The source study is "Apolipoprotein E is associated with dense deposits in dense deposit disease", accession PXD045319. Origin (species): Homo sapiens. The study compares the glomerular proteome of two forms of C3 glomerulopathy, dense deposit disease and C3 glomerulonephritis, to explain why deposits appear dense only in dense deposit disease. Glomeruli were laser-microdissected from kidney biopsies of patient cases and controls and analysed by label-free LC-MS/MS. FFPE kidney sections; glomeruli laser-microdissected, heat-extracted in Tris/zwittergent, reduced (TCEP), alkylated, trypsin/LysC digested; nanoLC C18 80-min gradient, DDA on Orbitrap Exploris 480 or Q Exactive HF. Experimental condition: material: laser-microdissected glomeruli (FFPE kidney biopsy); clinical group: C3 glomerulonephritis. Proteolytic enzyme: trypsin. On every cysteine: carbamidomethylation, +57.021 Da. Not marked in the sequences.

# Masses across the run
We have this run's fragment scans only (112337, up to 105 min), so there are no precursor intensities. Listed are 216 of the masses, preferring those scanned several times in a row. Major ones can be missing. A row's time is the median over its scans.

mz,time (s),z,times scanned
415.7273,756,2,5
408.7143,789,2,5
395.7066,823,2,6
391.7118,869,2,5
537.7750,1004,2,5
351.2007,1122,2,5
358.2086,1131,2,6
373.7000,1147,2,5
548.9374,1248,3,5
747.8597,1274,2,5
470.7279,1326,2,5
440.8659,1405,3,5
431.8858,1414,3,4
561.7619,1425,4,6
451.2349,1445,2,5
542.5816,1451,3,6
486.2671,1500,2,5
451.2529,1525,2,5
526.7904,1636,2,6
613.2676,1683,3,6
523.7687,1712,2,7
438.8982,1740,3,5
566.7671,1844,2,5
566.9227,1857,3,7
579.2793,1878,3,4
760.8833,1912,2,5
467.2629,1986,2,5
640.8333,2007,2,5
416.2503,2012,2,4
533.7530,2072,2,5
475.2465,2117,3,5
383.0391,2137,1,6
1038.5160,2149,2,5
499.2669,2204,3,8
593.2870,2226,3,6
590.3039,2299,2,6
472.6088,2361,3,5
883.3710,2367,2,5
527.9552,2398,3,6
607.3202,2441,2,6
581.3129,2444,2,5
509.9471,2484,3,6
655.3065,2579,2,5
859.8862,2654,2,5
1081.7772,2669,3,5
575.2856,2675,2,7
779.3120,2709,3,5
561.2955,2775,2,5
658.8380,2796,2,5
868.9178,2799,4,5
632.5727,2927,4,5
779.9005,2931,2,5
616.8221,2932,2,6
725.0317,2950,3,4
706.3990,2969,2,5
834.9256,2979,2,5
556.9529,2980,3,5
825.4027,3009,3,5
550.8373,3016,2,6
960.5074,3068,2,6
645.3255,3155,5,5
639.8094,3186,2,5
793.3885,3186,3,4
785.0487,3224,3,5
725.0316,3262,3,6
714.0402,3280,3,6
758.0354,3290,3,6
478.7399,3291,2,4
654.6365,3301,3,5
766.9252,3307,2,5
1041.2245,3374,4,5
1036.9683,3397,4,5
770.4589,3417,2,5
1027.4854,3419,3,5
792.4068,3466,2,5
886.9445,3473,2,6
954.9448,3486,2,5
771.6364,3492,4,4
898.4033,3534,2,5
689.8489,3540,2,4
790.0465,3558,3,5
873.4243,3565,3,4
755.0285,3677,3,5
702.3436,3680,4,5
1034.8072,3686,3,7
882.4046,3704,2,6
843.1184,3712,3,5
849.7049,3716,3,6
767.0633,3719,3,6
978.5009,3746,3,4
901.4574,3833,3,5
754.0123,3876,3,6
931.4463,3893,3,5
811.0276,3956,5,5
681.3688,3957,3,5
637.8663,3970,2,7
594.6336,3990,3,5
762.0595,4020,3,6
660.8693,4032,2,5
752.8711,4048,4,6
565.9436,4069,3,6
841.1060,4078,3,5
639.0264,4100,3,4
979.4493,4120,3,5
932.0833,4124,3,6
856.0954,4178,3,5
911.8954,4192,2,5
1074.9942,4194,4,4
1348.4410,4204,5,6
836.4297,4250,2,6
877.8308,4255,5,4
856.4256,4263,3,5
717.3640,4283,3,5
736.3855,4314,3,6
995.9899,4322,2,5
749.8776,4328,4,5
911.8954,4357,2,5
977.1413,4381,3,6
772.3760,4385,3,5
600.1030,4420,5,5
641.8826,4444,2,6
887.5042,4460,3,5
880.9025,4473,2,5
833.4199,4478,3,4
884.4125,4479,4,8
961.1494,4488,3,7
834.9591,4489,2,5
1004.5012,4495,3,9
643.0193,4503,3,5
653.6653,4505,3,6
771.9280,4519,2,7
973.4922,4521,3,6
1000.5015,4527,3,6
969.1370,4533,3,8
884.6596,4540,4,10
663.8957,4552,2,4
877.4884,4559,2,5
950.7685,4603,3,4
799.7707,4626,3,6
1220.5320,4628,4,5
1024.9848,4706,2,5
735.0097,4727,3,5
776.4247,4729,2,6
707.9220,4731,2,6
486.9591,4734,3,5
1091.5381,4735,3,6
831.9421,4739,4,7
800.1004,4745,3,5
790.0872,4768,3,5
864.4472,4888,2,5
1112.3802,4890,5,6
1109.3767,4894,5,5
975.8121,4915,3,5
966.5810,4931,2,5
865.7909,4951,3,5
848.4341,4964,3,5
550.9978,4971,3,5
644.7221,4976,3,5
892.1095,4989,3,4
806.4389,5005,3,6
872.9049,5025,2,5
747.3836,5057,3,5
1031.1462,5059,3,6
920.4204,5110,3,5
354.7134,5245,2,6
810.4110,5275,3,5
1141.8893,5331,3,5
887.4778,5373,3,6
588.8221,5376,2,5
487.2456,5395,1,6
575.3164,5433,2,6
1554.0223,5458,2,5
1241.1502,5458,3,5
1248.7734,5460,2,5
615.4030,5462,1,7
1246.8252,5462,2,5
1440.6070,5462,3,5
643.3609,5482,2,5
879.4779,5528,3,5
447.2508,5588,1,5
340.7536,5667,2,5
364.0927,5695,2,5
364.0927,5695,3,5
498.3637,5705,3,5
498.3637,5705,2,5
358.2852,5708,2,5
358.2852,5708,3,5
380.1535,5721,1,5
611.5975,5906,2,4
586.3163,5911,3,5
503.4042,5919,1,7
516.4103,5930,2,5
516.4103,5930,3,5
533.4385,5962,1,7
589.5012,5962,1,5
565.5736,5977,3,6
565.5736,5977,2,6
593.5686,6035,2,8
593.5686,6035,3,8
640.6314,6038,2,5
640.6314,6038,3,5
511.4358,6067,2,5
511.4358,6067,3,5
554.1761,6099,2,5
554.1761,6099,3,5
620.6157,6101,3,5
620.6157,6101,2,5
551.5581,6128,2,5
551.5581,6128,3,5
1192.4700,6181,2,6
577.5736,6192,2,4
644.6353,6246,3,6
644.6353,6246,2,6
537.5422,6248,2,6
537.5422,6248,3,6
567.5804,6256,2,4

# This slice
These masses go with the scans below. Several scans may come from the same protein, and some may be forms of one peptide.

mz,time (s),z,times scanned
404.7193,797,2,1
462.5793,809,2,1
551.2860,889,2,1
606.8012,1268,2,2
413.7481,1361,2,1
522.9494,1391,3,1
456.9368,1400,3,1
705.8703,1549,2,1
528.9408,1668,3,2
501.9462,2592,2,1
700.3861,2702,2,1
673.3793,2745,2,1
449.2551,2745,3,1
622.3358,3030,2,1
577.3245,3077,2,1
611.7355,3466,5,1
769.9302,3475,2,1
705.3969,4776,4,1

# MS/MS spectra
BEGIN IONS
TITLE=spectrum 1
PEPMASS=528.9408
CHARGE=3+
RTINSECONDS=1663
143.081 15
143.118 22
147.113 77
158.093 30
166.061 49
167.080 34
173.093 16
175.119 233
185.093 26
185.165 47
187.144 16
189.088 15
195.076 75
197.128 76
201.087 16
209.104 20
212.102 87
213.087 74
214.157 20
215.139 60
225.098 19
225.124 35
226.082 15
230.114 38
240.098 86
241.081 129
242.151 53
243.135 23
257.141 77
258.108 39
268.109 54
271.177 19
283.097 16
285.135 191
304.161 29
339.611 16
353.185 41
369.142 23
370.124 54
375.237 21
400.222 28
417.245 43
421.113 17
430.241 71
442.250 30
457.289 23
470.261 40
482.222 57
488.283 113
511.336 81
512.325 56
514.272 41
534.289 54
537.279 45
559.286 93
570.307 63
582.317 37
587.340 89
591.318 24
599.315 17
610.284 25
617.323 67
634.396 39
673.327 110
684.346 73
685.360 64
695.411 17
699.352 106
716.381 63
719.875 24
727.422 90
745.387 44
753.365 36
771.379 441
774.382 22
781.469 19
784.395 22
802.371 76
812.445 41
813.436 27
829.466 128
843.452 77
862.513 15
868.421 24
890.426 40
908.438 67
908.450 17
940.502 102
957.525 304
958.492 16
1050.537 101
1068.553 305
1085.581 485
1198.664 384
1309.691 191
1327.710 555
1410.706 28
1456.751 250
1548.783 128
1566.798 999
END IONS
Sequences that fit:
1. QEELQQLEQQRR	near certain
Interpreted peaks:
158.093 → y1-NH3
175.119 → y1
214.157 → int LQ-CO
215.139 → int EL-CO
225.124 → int EL-H2O
230.114 → a2
240.098 → b2-H2O
241.081 → b2-NH3
242.151 → int LQ
243.135 → int EL
258.108 → b2
369.142 → b3-H2O
370.124 → b3-NH3
442.250 → y3-NH3
470.261 → y7-H2O²⁺
482.222 → b4-H2O
534.289 → y8-H2O²⁺
570.307 → y4-NH3
587.340 → y4
591.318 → y9-NH3²⁺
610.284 → b5-H2O
699.352 → y5-NH3
716.381 → y5
719.875 → y11-H2O²⁺
812.445 → y6-NH3
829.466 → y6
940.502 → y7-NH3
957.525 → y7
1068.553 → y8-NH3
1085.581 → y8
1198.664 → y9
1309.691 → y10-H2O
1327.710 → y10
1410.706 → b11
1456.751 → y11

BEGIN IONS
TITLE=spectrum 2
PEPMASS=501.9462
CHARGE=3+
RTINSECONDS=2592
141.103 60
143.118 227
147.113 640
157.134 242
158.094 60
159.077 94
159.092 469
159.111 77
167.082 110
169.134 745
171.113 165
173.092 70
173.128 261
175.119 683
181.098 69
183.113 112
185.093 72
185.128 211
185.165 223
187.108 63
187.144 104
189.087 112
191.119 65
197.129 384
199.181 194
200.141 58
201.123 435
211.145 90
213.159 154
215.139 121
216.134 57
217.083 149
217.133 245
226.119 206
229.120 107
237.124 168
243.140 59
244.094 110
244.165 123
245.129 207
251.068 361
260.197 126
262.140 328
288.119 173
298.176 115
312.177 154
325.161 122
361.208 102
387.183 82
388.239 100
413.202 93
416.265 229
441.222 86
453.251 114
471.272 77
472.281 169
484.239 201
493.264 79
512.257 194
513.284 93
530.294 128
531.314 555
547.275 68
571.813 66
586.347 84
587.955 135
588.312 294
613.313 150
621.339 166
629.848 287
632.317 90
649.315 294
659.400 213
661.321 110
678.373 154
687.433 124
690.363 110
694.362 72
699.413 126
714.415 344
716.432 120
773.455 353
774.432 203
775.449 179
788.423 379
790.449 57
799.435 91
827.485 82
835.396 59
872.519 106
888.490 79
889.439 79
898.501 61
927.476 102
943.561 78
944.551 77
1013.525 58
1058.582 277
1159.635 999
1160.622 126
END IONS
Sequences that fit:
1. FPVTDAVNKGLVDK picked at isotope +1	near certain
Interpreted peaks:
147.113 → y1
217.133 → a2
245.129 → b2
262.140 → y2
288.119 → int TDA
298.176 → int PVT
361.208 → y3
413.202 → int PVTD
472.281 → y9²⁺
484.239 → int PVTDA
531.314 → y5
571.813 → b11²⁺
621.339 → b12²⁺
629.848 → y12²⁺
659.400 → y6
678.373 → y13²⁺
773.455 → y7
872.519 → y8
943.561 → y9
1058.582 → y10
1159.635 → y11

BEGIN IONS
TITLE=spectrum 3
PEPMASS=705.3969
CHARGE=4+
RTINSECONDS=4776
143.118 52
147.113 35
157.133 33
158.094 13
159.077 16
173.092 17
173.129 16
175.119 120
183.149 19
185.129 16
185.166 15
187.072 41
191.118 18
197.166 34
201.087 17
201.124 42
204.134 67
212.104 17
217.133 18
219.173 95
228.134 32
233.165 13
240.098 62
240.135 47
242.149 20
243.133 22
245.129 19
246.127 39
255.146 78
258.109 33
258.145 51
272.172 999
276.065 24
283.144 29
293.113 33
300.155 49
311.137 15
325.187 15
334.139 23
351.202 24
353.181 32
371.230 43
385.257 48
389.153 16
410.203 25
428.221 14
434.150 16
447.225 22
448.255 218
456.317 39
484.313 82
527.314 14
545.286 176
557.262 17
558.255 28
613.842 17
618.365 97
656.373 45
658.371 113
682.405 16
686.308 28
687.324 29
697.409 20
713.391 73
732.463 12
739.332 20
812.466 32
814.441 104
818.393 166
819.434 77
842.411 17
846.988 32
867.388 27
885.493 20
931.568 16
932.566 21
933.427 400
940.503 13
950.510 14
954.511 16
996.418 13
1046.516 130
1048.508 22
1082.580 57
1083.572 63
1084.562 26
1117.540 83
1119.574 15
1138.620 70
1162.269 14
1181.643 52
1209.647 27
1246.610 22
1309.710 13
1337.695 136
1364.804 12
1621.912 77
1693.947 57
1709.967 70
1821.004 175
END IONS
Sequences that fit:
1. KELIPTEEALRLLDAQLATGGIVDPR	near certain
Interpreted peaks:
158.094 → y1-NH3
175.119 → y1
228.134 → int GGI
240.135 → b2-H2O
255.146 → y2-NH3
258.145 → b2
272.172 → y2
300.155 → int LDA
371.230 → b3
456.317 → a4
484.313 → b4
656.373 → y6
682.405 → b6
697.409 → b12²⁺
713.391 → y7
814.441 → y8
846.988 → b15²⁺
885.493 → y9
940.503 → b8
1621.912 → b14
1821.004 → b16
Probable co-eluting peptide: EQLGEFYEALDCLCIPR [z=3] - b2 258.109, y3 385.257, y4 545.286, y5 658.371, b7 867.388, y7 933.427, y8 1046.516

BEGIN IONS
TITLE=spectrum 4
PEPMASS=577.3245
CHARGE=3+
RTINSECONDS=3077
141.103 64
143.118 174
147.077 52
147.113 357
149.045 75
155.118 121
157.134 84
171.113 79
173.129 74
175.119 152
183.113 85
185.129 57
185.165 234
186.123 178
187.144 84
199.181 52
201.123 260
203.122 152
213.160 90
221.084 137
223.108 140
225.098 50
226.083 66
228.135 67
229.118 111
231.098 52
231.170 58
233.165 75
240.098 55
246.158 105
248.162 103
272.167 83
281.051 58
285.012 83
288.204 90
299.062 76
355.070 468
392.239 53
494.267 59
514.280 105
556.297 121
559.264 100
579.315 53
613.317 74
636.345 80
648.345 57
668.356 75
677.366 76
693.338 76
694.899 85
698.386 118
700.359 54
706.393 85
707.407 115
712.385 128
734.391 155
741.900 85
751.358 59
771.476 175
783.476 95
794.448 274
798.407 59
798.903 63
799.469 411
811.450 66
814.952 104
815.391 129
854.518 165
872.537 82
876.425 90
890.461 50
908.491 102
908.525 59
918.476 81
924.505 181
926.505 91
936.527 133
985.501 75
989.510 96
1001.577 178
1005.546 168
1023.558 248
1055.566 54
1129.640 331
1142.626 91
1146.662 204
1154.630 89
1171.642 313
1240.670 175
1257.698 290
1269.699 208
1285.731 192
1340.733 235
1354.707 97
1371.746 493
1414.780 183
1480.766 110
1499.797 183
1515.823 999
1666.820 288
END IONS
Sequences that fit:
1. LRSLESLHSFVAAATK	near certain
Interpreted peaks:
147.113 → y1
248.162 → y2
514.280 → y10-NH3²⁺
706.393 → b13²⁺
707.407 → y7
741.900 → b14²⁺
771.476 → a7
794.448 → y8
799.469 → b7
936.527 → b8
1005.546 → b9-H2O
1023.558 → b9
1269.699 → b11
1340.733 → b12

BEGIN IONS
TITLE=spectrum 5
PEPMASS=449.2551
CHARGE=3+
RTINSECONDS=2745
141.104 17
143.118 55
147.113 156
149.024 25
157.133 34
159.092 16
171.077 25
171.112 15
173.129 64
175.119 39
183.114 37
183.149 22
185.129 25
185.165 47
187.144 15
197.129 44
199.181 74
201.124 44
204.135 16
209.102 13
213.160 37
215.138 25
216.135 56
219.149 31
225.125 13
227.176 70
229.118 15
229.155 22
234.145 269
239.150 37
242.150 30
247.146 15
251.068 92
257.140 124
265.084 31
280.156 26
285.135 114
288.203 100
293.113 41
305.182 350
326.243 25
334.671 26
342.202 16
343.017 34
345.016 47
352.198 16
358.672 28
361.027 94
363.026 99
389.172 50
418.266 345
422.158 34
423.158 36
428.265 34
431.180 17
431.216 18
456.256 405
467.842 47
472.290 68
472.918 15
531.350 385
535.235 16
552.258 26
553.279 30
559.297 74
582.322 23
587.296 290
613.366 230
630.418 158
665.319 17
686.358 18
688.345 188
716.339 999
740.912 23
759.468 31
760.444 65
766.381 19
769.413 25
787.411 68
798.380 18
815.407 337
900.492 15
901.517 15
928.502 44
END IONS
Sequences that fit:
1. VRAEMEVLLASK	near certain
Interpreted peaks:
147.113 → y1
157.133 → int LA-CO
185.129 → int LA
185.165 → int VL-CO
199.181 → int LL-CO
201.124 → y4-NH3²⁺
213.160 → int VL
216.135 → y2-H2O
227.176 → int LL
229.118 → int EV
234.145 → y2
239.150 → b2-NH3
305.182 → y3
326.243 → int VLL
342.202 → int EVL
358.672 → b6²⁺
418.266 → y4
456.256 → b4
531.350 → y5
587.296 → b5
630.418 → y6
688.345 → a6
716.339 → b6
759.468 → y7
787.411 → a7
798.380 → b7-NH3
815.407 → b7

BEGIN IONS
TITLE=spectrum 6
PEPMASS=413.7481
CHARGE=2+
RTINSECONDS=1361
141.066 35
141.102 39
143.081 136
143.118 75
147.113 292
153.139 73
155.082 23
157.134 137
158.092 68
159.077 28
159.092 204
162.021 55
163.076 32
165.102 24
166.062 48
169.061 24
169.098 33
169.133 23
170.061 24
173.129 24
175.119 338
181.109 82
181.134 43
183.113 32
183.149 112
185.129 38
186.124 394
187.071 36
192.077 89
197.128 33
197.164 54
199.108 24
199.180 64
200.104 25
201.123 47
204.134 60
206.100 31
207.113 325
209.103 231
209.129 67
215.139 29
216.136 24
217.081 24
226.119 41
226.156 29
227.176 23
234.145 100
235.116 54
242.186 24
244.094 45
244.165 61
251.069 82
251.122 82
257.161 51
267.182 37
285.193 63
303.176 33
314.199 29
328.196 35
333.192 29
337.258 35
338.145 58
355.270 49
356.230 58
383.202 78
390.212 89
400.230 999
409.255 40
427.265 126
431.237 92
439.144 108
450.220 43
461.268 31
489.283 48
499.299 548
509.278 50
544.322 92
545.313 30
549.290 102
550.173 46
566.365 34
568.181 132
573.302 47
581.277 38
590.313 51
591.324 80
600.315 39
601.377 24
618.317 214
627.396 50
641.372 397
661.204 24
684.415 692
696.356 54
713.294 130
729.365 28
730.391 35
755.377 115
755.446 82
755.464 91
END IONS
Sequences that fit:
1. AAGKVPQR	near certain
Interpreted peaks:
143.081 → b2
158.092 → y1-NH3
175.119 → y1
200.104 → b3
257.161 → int AGK
285.193 → int GKV
303.176 → y2
314.199 → y5²⁺
328.196 → b4
356.230 → int AGKV
383.202 → y3-NH3
400.230 → y3
409.255 → b5-H2O
427.265 → b5
499.299 → y4
627.396 → y5
684.415 → y6
755.446 → y7

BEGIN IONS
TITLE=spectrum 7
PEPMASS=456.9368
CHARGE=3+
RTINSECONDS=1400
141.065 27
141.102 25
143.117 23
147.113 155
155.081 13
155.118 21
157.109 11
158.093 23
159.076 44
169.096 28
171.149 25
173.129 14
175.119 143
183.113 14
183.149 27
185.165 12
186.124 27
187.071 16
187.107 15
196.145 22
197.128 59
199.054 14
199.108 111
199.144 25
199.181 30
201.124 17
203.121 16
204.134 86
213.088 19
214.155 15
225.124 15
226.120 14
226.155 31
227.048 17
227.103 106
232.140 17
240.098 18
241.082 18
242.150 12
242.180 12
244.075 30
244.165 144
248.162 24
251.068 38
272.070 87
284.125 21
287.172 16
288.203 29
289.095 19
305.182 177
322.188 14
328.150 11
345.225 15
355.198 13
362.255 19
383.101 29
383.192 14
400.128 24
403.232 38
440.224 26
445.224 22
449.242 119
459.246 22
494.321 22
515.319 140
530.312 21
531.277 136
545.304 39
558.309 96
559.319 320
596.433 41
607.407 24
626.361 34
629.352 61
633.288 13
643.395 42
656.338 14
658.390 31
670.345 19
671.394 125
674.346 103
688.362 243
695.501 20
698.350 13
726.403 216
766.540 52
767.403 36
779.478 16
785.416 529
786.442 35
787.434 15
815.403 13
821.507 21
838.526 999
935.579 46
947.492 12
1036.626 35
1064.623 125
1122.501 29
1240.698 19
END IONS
Sequences that fit:
1. RRVVIVDPETGK	near certain
Interpreted peaks:
147.113 → y1
157.109 → b2²⁺
186.124 → y2-H2O
187.107 → y2-NH3
204.134 → y2
287.172 → y3-H2O
305.182 → y3
328.150 → int PET
362.255 → b6²⁺
494.321 → b4-NH3
531.277 → y5
607.407 → b5-NH3
821.507 → b7-NH3
838.526 → b7
935.579 → b8
1036.626 → a9
1064.623 → b9

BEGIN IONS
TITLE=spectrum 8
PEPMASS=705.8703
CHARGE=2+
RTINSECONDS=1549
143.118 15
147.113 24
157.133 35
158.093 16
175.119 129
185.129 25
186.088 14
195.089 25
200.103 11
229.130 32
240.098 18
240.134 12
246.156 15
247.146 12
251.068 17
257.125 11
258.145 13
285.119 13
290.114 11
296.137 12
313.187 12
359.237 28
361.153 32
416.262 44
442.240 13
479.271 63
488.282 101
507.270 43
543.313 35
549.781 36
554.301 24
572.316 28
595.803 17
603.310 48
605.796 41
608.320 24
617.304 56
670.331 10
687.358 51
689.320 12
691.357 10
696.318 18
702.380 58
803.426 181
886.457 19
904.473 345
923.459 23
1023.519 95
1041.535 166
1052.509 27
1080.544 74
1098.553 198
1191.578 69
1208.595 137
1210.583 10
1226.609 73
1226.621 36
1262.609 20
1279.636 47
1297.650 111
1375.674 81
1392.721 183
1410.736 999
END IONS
Sequences that fit:
1. LAQGHTTVDELAR	near certain
Interpreted peaks:
157.133 → a2
158.093 → y1-NH3
175.119 → y1
185.129 → b2
186.088 → int QG
195.089 → int GH
200.103 → int AQ
229.130 → y2-NH3
246.156 → y2
257.125 → int AQG
296.137 → int GHT
313.187 → b3
359.237 → y3
479.271 → a5
488.282 → y4
507.270 → b5
549.781 → y10²⁺
603.310 → y5
608.320 → b6
691.357 → b7-H2O
702.380 → y6
803.426 → y7
886.457 → y8-H2O
904.473 → y8
923.459 → b9
1023.519 → y9-H2O
1041.535 → y9
1052.509 → b10
1080.544 → y10-H2O
1098.553 → y10
1208.595 → y11-H2O
1226.609 → y11
1279.636 → y12-H2O
1297.650 → y12
1410.736 → precursor

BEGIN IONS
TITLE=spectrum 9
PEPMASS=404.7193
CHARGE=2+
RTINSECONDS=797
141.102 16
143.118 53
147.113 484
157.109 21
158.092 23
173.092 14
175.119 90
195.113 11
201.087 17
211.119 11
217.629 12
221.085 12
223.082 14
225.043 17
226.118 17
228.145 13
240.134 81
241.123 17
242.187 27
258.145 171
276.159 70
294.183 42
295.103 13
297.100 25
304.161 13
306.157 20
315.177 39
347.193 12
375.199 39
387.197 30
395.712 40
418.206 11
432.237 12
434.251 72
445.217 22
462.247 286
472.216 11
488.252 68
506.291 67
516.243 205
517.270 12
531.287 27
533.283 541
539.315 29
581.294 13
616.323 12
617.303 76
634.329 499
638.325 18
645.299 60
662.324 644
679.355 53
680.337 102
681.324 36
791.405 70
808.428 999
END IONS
Sequences that fit:
1. RASFAEK	near certain
Interpreted peaks:
147.113 → y1
173.092 → int AE-CO
201.087 → int AE
211.119 → b2-NH3
228.145 → b2
258.145 → y2-H2O
276.159 → y2
315.177 → b3
347.193 → y3
395.712 → precursor-H2O²⁺
434.251 → a4
445.217 → b4-NH3
462.247 → b4
533.283 → b5
581.294 → y5
634.329 → a6
645.299 → b6-NH3
662.324 → b6
808.428 → precursor

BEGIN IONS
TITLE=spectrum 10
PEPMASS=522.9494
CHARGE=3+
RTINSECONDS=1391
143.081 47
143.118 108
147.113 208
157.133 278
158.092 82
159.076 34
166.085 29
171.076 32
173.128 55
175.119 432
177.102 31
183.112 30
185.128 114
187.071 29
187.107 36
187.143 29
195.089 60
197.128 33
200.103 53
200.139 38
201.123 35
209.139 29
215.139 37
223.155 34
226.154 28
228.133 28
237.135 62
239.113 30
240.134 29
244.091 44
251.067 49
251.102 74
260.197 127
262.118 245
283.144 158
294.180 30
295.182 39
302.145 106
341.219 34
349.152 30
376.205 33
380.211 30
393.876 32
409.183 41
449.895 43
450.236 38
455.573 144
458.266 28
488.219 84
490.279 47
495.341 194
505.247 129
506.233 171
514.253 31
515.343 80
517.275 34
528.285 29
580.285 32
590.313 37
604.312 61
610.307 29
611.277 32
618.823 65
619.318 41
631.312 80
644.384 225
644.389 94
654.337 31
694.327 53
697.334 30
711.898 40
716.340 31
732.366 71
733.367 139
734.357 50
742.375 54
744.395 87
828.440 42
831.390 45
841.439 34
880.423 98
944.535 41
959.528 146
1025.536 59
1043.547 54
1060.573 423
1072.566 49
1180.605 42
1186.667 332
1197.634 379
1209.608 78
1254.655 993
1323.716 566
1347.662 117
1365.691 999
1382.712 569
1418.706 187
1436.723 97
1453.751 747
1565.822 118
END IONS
Compared with scan 8, the neutral mass is about 156.10 Da heavier. Shared peaks include scan 8's b2 and y1. Shifted by that mass: that scan's y3 to 515.343 (y4 here), y4 to 644.384 (y5 here), y7 to 959.528 (y8 here), y8 to 1060.573 (y9 here), y9 to 1197.634 (y10 here).
Sequences that fit:
1. LAQGHTTVDELARR	near certain
Interpreted peaks:
157.133 → a2
158.092 → y1-NH3
173.128 → int TV-CO
175.119 → y1
183.112 → int TV-H2O
185.128 → b2
195.089 → int GH
200.103 → int AQ
201.123 → int TV
239.113 → int HT
380.211 → y6²⁺
515.343 → y4
517.275 → precursor-NH3³⁺
610.307 → b12-NH3²⁺
619.318 → y11-NH3²⁺
644.384 → y5
959.528 → y8
1043.547 → y9-NH3
1060.573 → y9
1180.605 → y10-NH3
1197.634 → y10
1254.655 → y11
1365.691 → y12-NH3
1382.712 → y12
1436.723 → y13-NH3
1453.751 → y13

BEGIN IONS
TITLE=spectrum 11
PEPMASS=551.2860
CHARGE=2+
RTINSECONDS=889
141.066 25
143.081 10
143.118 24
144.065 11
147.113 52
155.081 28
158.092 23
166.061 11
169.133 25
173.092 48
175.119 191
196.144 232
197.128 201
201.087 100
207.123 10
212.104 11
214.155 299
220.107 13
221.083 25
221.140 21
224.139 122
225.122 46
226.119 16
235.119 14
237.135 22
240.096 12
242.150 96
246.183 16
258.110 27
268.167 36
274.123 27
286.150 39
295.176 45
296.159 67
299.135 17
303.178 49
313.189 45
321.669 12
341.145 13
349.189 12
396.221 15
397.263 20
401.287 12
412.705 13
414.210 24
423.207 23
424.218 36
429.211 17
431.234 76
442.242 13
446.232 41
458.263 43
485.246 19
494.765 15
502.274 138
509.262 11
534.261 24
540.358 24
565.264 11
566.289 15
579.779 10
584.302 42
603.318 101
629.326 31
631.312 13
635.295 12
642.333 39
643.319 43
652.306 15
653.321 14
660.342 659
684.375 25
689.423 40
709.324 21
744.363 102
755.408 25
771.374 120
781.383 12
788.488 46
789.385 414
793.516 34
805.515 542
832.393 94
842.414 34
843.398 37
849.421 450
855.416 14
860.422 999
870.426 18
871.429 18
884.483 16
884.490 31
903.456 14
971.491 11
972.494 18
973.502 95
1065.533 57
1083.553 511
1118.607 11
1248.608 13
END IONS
Sequences that fit:
1. QLAEGTAQQR	near certain
Interpreted peaks:
155.081 → int TA-H2O
158.092 → y1-NH3
173.092 → int TA
175.119 → y1
201.087 → int AE
214.155 → a2
224.139 → b2-H2O
225.122 → b2-NH3
240.096 → int AEG-H2O
242.150 → b2
258.110 → int AEG
286.150 → y2-NH3
295.176 → b3-H2O
296.159 → b3-NH3
303.178 → y2
313.189 → b3
321.669 → y6-H2O²⁺
414.210 → y3-NH3
424.218 → b4-H2O
429.211 → int TAQQ
431.234 → y3
485.246 → y4-NH3
502.274 → y4
603.318 → y5
642.333 → y6-H2O
643.319 → y6-NH3
653.321 → b7-H2O
660.342 → y6
771.374 → y7-H2O
781.383 → b8-H2O
789.385 → y7
842.414 → y8-H2O
843.398 → y8-NH3
860.422 → y8
973.502 → y9

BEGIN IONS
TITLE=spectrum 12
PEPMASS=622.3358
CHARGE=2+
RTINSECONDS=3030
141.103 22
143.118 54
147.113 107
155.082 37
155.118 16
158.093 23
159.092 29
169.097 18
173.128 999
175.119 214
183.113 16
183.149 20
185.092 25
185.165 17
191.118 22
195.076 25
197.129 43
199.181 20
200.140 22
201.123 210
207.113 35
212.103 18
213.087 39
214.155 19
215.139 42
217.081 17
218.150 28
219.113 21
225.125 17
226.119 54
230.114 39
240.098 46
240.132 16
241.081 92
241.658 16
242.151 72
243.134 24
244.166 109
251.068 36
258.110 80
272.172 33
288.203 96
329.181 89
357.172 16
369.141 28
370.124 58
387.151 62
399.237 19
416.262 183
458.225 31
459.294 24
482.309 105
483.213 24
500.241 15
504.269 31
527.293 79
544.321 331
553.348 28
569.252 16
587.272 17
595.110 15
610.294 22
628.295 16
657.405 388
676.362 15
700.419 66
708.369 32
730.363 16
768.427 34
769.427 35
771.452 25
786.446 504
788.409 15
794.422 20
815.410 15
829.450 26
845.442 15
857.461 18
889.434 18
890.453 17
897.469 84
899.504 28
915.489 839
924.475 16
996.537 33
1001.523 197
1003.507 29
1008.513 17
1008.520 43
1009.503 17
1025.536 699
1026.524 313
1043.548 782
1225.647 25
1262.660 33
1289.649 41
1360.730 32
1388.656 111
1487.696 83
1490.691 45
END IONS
Sequences that fit:
1. SIQEELQQLR	near certain
Interpreted peaks:
158.093 → y1-NH3
173.128 → a2
175.119 → y1
183.113 → b2-H2O
201.123 → b2
214.155 → int IQ-CO
215.139 → int EL-CO
225.125 → int EL-H2O
230.114 → int QE-CO
240.098 → int QE-H2O
242.151 → int IQ
243.134 → int EL
258.110 → int QE
288.203 → y2
329.181 → b3
369.141 → int QEE-H2O
387.151 → int QEE
399.237 → y3-NH3
416.262 → y3
458.225 → b4
527.293 → y4-NH3
544.321 → y4
569.252 → b5-H2O
587.272 → b5
657.405 → y5
769.427 → y6-NH3
786.446 → y6
915.489 → y7
1025.536 → y8-H2O
1026.524 → y8-NH3
1043.548 → y8

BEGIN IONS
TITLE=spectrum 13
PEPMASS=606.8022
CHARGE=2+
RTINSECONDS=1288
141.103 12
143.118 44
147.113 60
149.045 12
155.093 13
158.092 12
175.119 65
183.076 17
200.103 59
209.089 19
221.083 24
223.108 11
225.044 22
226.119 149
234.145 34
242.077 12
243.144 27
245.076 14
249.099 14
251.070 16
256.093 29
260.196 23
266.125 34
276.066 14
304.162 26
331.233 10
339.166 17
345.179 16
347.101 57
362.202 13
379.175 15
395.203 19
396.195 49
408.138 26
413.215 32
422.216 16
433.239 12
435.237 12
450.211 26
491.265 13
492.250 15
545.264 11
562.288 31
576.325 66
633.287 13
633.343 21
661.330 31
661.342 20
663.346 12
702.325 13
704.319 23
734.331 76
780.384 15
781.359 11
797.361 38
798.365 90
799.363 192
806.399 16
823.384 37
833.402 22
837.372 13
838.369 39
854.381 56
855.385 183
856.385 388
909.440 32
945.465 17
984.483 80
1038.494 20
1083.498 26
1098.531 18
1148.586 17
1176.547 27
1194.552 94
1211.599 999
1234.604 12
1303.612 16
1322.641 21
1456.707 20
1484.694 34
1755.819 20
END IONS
Sequences that fit:
1. [Gln->pyro-Glu]-QRQLAAEEER	very likely
Interpreted peaks:
158.092 → y1-NH3
175.119 → y1
304.162 → y2
379.175 → b3-NH3
396.195 → b3
491.265 → b4-H2O
492.250 → b4-NH3
633.287 → y5
633.343 → b6-H2O
704.319 → y6
780.384 → b7
909.440 → b8
945.465 → y8
1038.494 → b9

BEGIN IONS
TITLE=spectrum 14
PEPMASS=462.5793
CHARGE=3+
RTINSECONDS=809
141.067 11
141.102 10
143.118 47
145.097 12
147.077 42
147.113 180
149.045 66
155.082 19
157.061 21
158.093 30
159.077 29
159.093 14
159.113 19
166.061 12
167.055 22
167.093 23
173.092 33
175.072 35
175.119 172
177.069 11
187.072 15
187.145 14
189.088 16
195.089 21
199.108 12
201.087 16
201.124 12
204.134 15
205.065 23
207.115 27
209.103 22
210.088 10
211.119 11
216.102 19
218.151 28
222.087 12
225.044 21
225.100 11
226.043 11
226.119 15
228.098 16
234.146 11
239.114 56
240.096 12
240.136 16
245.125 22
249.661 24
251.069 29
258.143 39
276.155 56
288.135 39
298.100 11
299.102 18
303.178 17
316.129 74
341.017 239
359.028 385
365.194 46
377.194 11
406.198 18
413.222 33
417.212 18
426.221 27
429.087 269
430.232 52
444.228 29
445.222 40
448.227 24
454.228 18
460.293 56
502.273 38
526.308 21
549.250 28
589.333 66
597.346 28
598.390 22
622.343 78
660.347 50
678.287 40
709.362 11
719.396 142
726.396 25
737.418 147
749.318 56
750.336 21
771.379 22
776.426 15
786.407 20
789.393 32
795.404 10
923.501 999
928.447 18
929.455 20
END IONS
Against scan 11, the neutral mass is about 284.16 Da heavier. Recurring here: scan 11's y1, y2, y4, y6 and y7. Shifted by that mass: scan 11's b2 to 526.308 (b4 here), b3 to 597.346 (b5 here).
Sequences that fit:
1. QRQLAEGTAQQR	very likely
Interpreted peaks:
158.093 → y1-NH3
175.119 → y1
207.115 → b3²⁺
303.178 → y2
413.222 → b3
502.273 → y4
526.308 → b4
597.346 → b5
660.347 → y6
709.362 → b6-NH3
726.396 → b6
771.379 → y7-H2O
789.393 → y7

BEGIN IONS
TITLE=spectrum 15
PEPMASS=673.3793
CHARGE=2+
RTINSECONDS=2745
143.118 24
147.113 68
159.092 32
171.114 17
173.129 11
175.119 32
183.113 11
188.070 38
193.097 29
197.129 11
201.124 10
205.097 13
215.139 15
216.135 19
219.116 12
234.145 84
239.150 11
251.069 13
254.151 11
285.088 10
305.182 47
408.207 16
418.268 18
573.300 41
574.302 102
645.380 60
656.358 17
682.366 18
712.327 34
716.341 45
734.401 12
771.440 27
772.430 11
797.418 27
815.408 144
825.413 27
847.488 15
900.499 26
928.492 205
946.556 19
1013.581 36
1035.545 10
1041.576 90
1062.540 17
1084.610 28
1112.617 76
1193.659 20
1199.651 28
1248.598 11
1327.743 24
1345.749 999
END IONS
Same neutral mass as scan 5, at another charge and at about the same time. Shared peaks include that scan's b6, b7, y1, y2, y3 and y4.
Sequences that fit:
1. VRAEMEVLLASK	near certain
Interpreted peaks:
147.113 → y1
216.135 → y2-H2O
234.145 → y2
239.150 → b2-NH3
305.182 → y3
408.207 → b7²⁺
418.268 → y4
716.341 → b6
815.408 → b7
900.499 → a8
928.492 → b8
1013.581 → a9
1041.576 → b9
1112.617 → b10
1199.651 → b11
1345.749 → precursor

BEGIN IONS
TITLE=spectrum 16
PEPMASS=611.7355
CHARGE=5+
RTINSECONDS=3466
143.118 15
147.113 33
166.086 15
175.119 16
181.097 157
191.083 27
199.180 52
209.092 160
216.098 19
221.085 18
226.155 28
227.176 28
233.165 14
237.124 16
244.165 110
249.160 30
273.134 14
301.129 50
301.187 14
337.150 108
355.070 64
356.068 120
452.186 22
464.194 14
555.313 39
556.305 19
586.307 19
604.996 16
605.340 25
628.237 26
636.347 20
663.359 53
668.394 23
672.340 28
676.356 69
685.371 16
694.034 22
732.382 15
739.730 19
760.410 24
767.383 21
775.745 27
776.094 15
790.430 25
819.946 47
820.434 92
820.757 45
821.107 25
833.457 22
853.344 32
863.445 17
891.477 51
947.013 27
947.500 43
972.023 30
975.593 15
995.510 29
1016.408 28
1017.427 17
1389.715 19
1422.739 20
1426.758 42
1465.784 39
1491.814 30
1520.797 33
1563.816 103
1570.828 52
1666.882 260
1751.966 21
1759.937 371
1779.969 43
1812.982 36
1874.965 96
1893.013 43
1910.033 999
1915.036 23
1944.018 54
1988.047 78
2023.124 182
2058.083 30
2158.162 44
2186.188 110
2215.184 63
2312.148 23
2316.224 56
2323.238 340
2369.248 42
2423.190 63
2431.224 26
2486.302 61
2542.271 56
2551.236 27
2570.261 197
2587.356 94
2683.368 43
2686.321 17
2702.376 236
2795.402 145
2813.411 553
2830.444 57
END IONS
Sequences that fit:
1. LLEAQIATGGIIDPVHSHRVPVDVAYQR	near certain
Interpreted peaks:
175.119 → y1
199.180 → a2
227.176 → b2
555.313 → b5
636.347 → y5
663.359 → y17³⁺
668.394 → b6
947.500 → y8
1426.758 → y12
1563.816 → y13
1759.937 → y15
1874.965 → y16
1988.047 → y17
2158.162 → y19
2215.184 → y20
2316.224 → y21
2369.248 → y22-H2O
Probable co-eluting peptide: EPQDTYHYLPFSLPHRRPHFFFPK [z=5] - y1 147.113, y2 244.165, y5 685.371, y14 1812.982, y15 1910.033, y16 2023.124, y17 2186.188, y18 2323.238, y19 2486.302, y20 2587.356, y21 2702.376, y22 2830.444

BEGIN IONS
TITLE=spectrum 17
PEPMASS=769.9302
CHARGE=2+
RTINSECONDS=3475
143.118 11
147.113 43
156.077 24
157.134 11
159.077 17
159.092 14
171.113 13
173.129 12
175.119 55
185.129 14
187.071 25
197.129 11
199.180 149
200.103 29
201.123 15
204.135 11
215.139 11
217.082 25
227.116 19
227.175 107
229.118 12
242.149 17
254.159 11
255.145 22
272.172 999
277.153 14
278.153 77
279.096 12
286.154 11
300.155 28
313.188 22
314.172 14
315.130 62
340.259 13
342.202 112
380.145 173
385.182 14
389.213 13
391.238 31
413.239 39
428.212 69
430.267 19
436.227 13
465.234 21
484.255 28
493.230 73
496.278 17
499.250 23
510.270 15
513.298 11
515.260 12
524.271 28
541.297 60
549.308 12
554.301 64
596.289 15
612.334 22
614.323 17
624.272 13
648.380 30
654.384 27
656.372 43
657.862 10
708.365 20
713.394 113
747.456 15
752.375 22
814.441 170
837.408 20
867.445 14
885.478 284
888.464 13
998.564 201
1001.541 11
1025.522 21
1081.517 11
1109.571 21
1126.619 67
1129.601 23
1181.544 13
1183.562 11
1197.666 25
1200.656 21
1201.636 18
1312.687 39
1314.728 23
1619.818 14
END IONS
Against scan 3, the neutral mass is about 1279.71 Da lighter. Shared peaks include scan 3's y1, y2, y6, y7, y8 and y9. Moved by the same mass: scan 3's b14 to 342.202 (b3 here), b16 to 541.297 (b5 here).
Sequences that fit:
1. LLDAQLATGGIVDPR	near certain
Interpreted peaks:
143.118 → int GI-CO
157.134 → int LA-CO
159.077 → int TG
171.113 → int GI
175.119 → y1
185.129 → int LA
187.071 → int DA
199.180 → a2
200.103 → int AQ
201.123 → int LD-CO
227.175 → b2
229.118 → int LD
242.149 → int QL
254.159 → y2-H2O
255.145 → y2-NH3
272.172 → y2
300.155 → int LDA
313.188 → int AQL
315.130 → int DAQ
342.202 → b3
413.239 → b4
428.212 → int LDAQ
524.271 → b5-NH3
541.297 → b5
654.384 → b6
656.372 → y6
713.394 → y7
814.441 → y8
885.478 → y9
998.564 → y10
1126.619 → y11
1197.666 → y12
1312.687 → y13

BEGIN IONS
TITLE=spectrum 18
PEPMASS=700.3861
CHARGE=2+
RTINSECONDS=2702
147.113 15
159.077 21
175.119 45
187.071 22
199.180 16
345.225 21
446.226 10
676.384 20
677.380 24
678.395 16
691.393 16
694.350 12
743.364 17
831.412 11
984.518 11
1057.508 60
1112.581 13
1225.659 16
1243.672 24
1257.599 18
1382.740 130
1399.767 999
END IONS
Sequences that fit:
1. RSIQEELQQLR	very likely
Interpreted peaks:
175.119 → y1
691.393 → precursor-H2O²⁺
743.364 → b6
984.518 → b8
1112.581 → b9
1225.659 → b10
1243.672 → y10
1399.767 → precursor

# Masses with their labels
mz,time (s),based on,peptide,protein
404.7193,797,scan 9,RASFAEK,PLEC
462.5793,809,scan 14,QRQLAEGTAQQR,PLEC
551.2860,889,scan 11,QLAEGTAQQR,PLEC
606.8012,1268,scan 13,[Gln->pyro-Glu]-QRQLAAEEER,PLEC
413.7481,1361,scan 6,AAGKVPQR,PLEC
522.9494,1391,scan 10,LAQGHTTVDELARR,PLEC
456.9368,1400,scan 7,RRVVIVDPETGK,PLEC
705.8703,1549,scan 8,LAQGHTTVDELAR,PLEC
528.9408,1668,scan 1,QEELQQLEQQRR,PLEC
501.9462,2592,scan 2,FPVTDAVNKGLVDK picked at isotope +1,PLEC
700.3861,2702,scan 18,RSIQEELQQLR,PLEC
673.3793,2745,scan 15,VRAEMEVLLASK,PLEC
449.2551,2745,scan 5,VRAEMEVLLASK,PLEC
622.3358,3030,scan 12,SIQEELQQLR,PLEC
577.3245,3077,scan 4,LRSLESLHSFVAAATK,PLEC
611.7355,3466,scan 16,LLEAQIATGGIIDPVHSHRVPVDVAYQR,PLEC
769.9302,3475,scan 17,LLDAQLATGGIVDPR,PLEC
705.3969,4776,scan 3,KELIPTEEALRLLDAQLATGGIVDPR,PLEC

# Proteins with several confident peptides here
- Scans 1, 2, 3, 4, 5, 6, 7, 8, 9, 10, 11, 12, 13, 14, 15, 16, 17 and 18: 17 peptides of Plectin (PLEC, Q15149). These scans cover residues 564-571, 749-764, 1553-1563, 1719-1725, 1834-1845, 1897-1908, 2109-2118, 2707-2718, 2809-2822, 3601-3628, 3925-3950, 4276-4287 and 4467-4480 of its 4684 residues.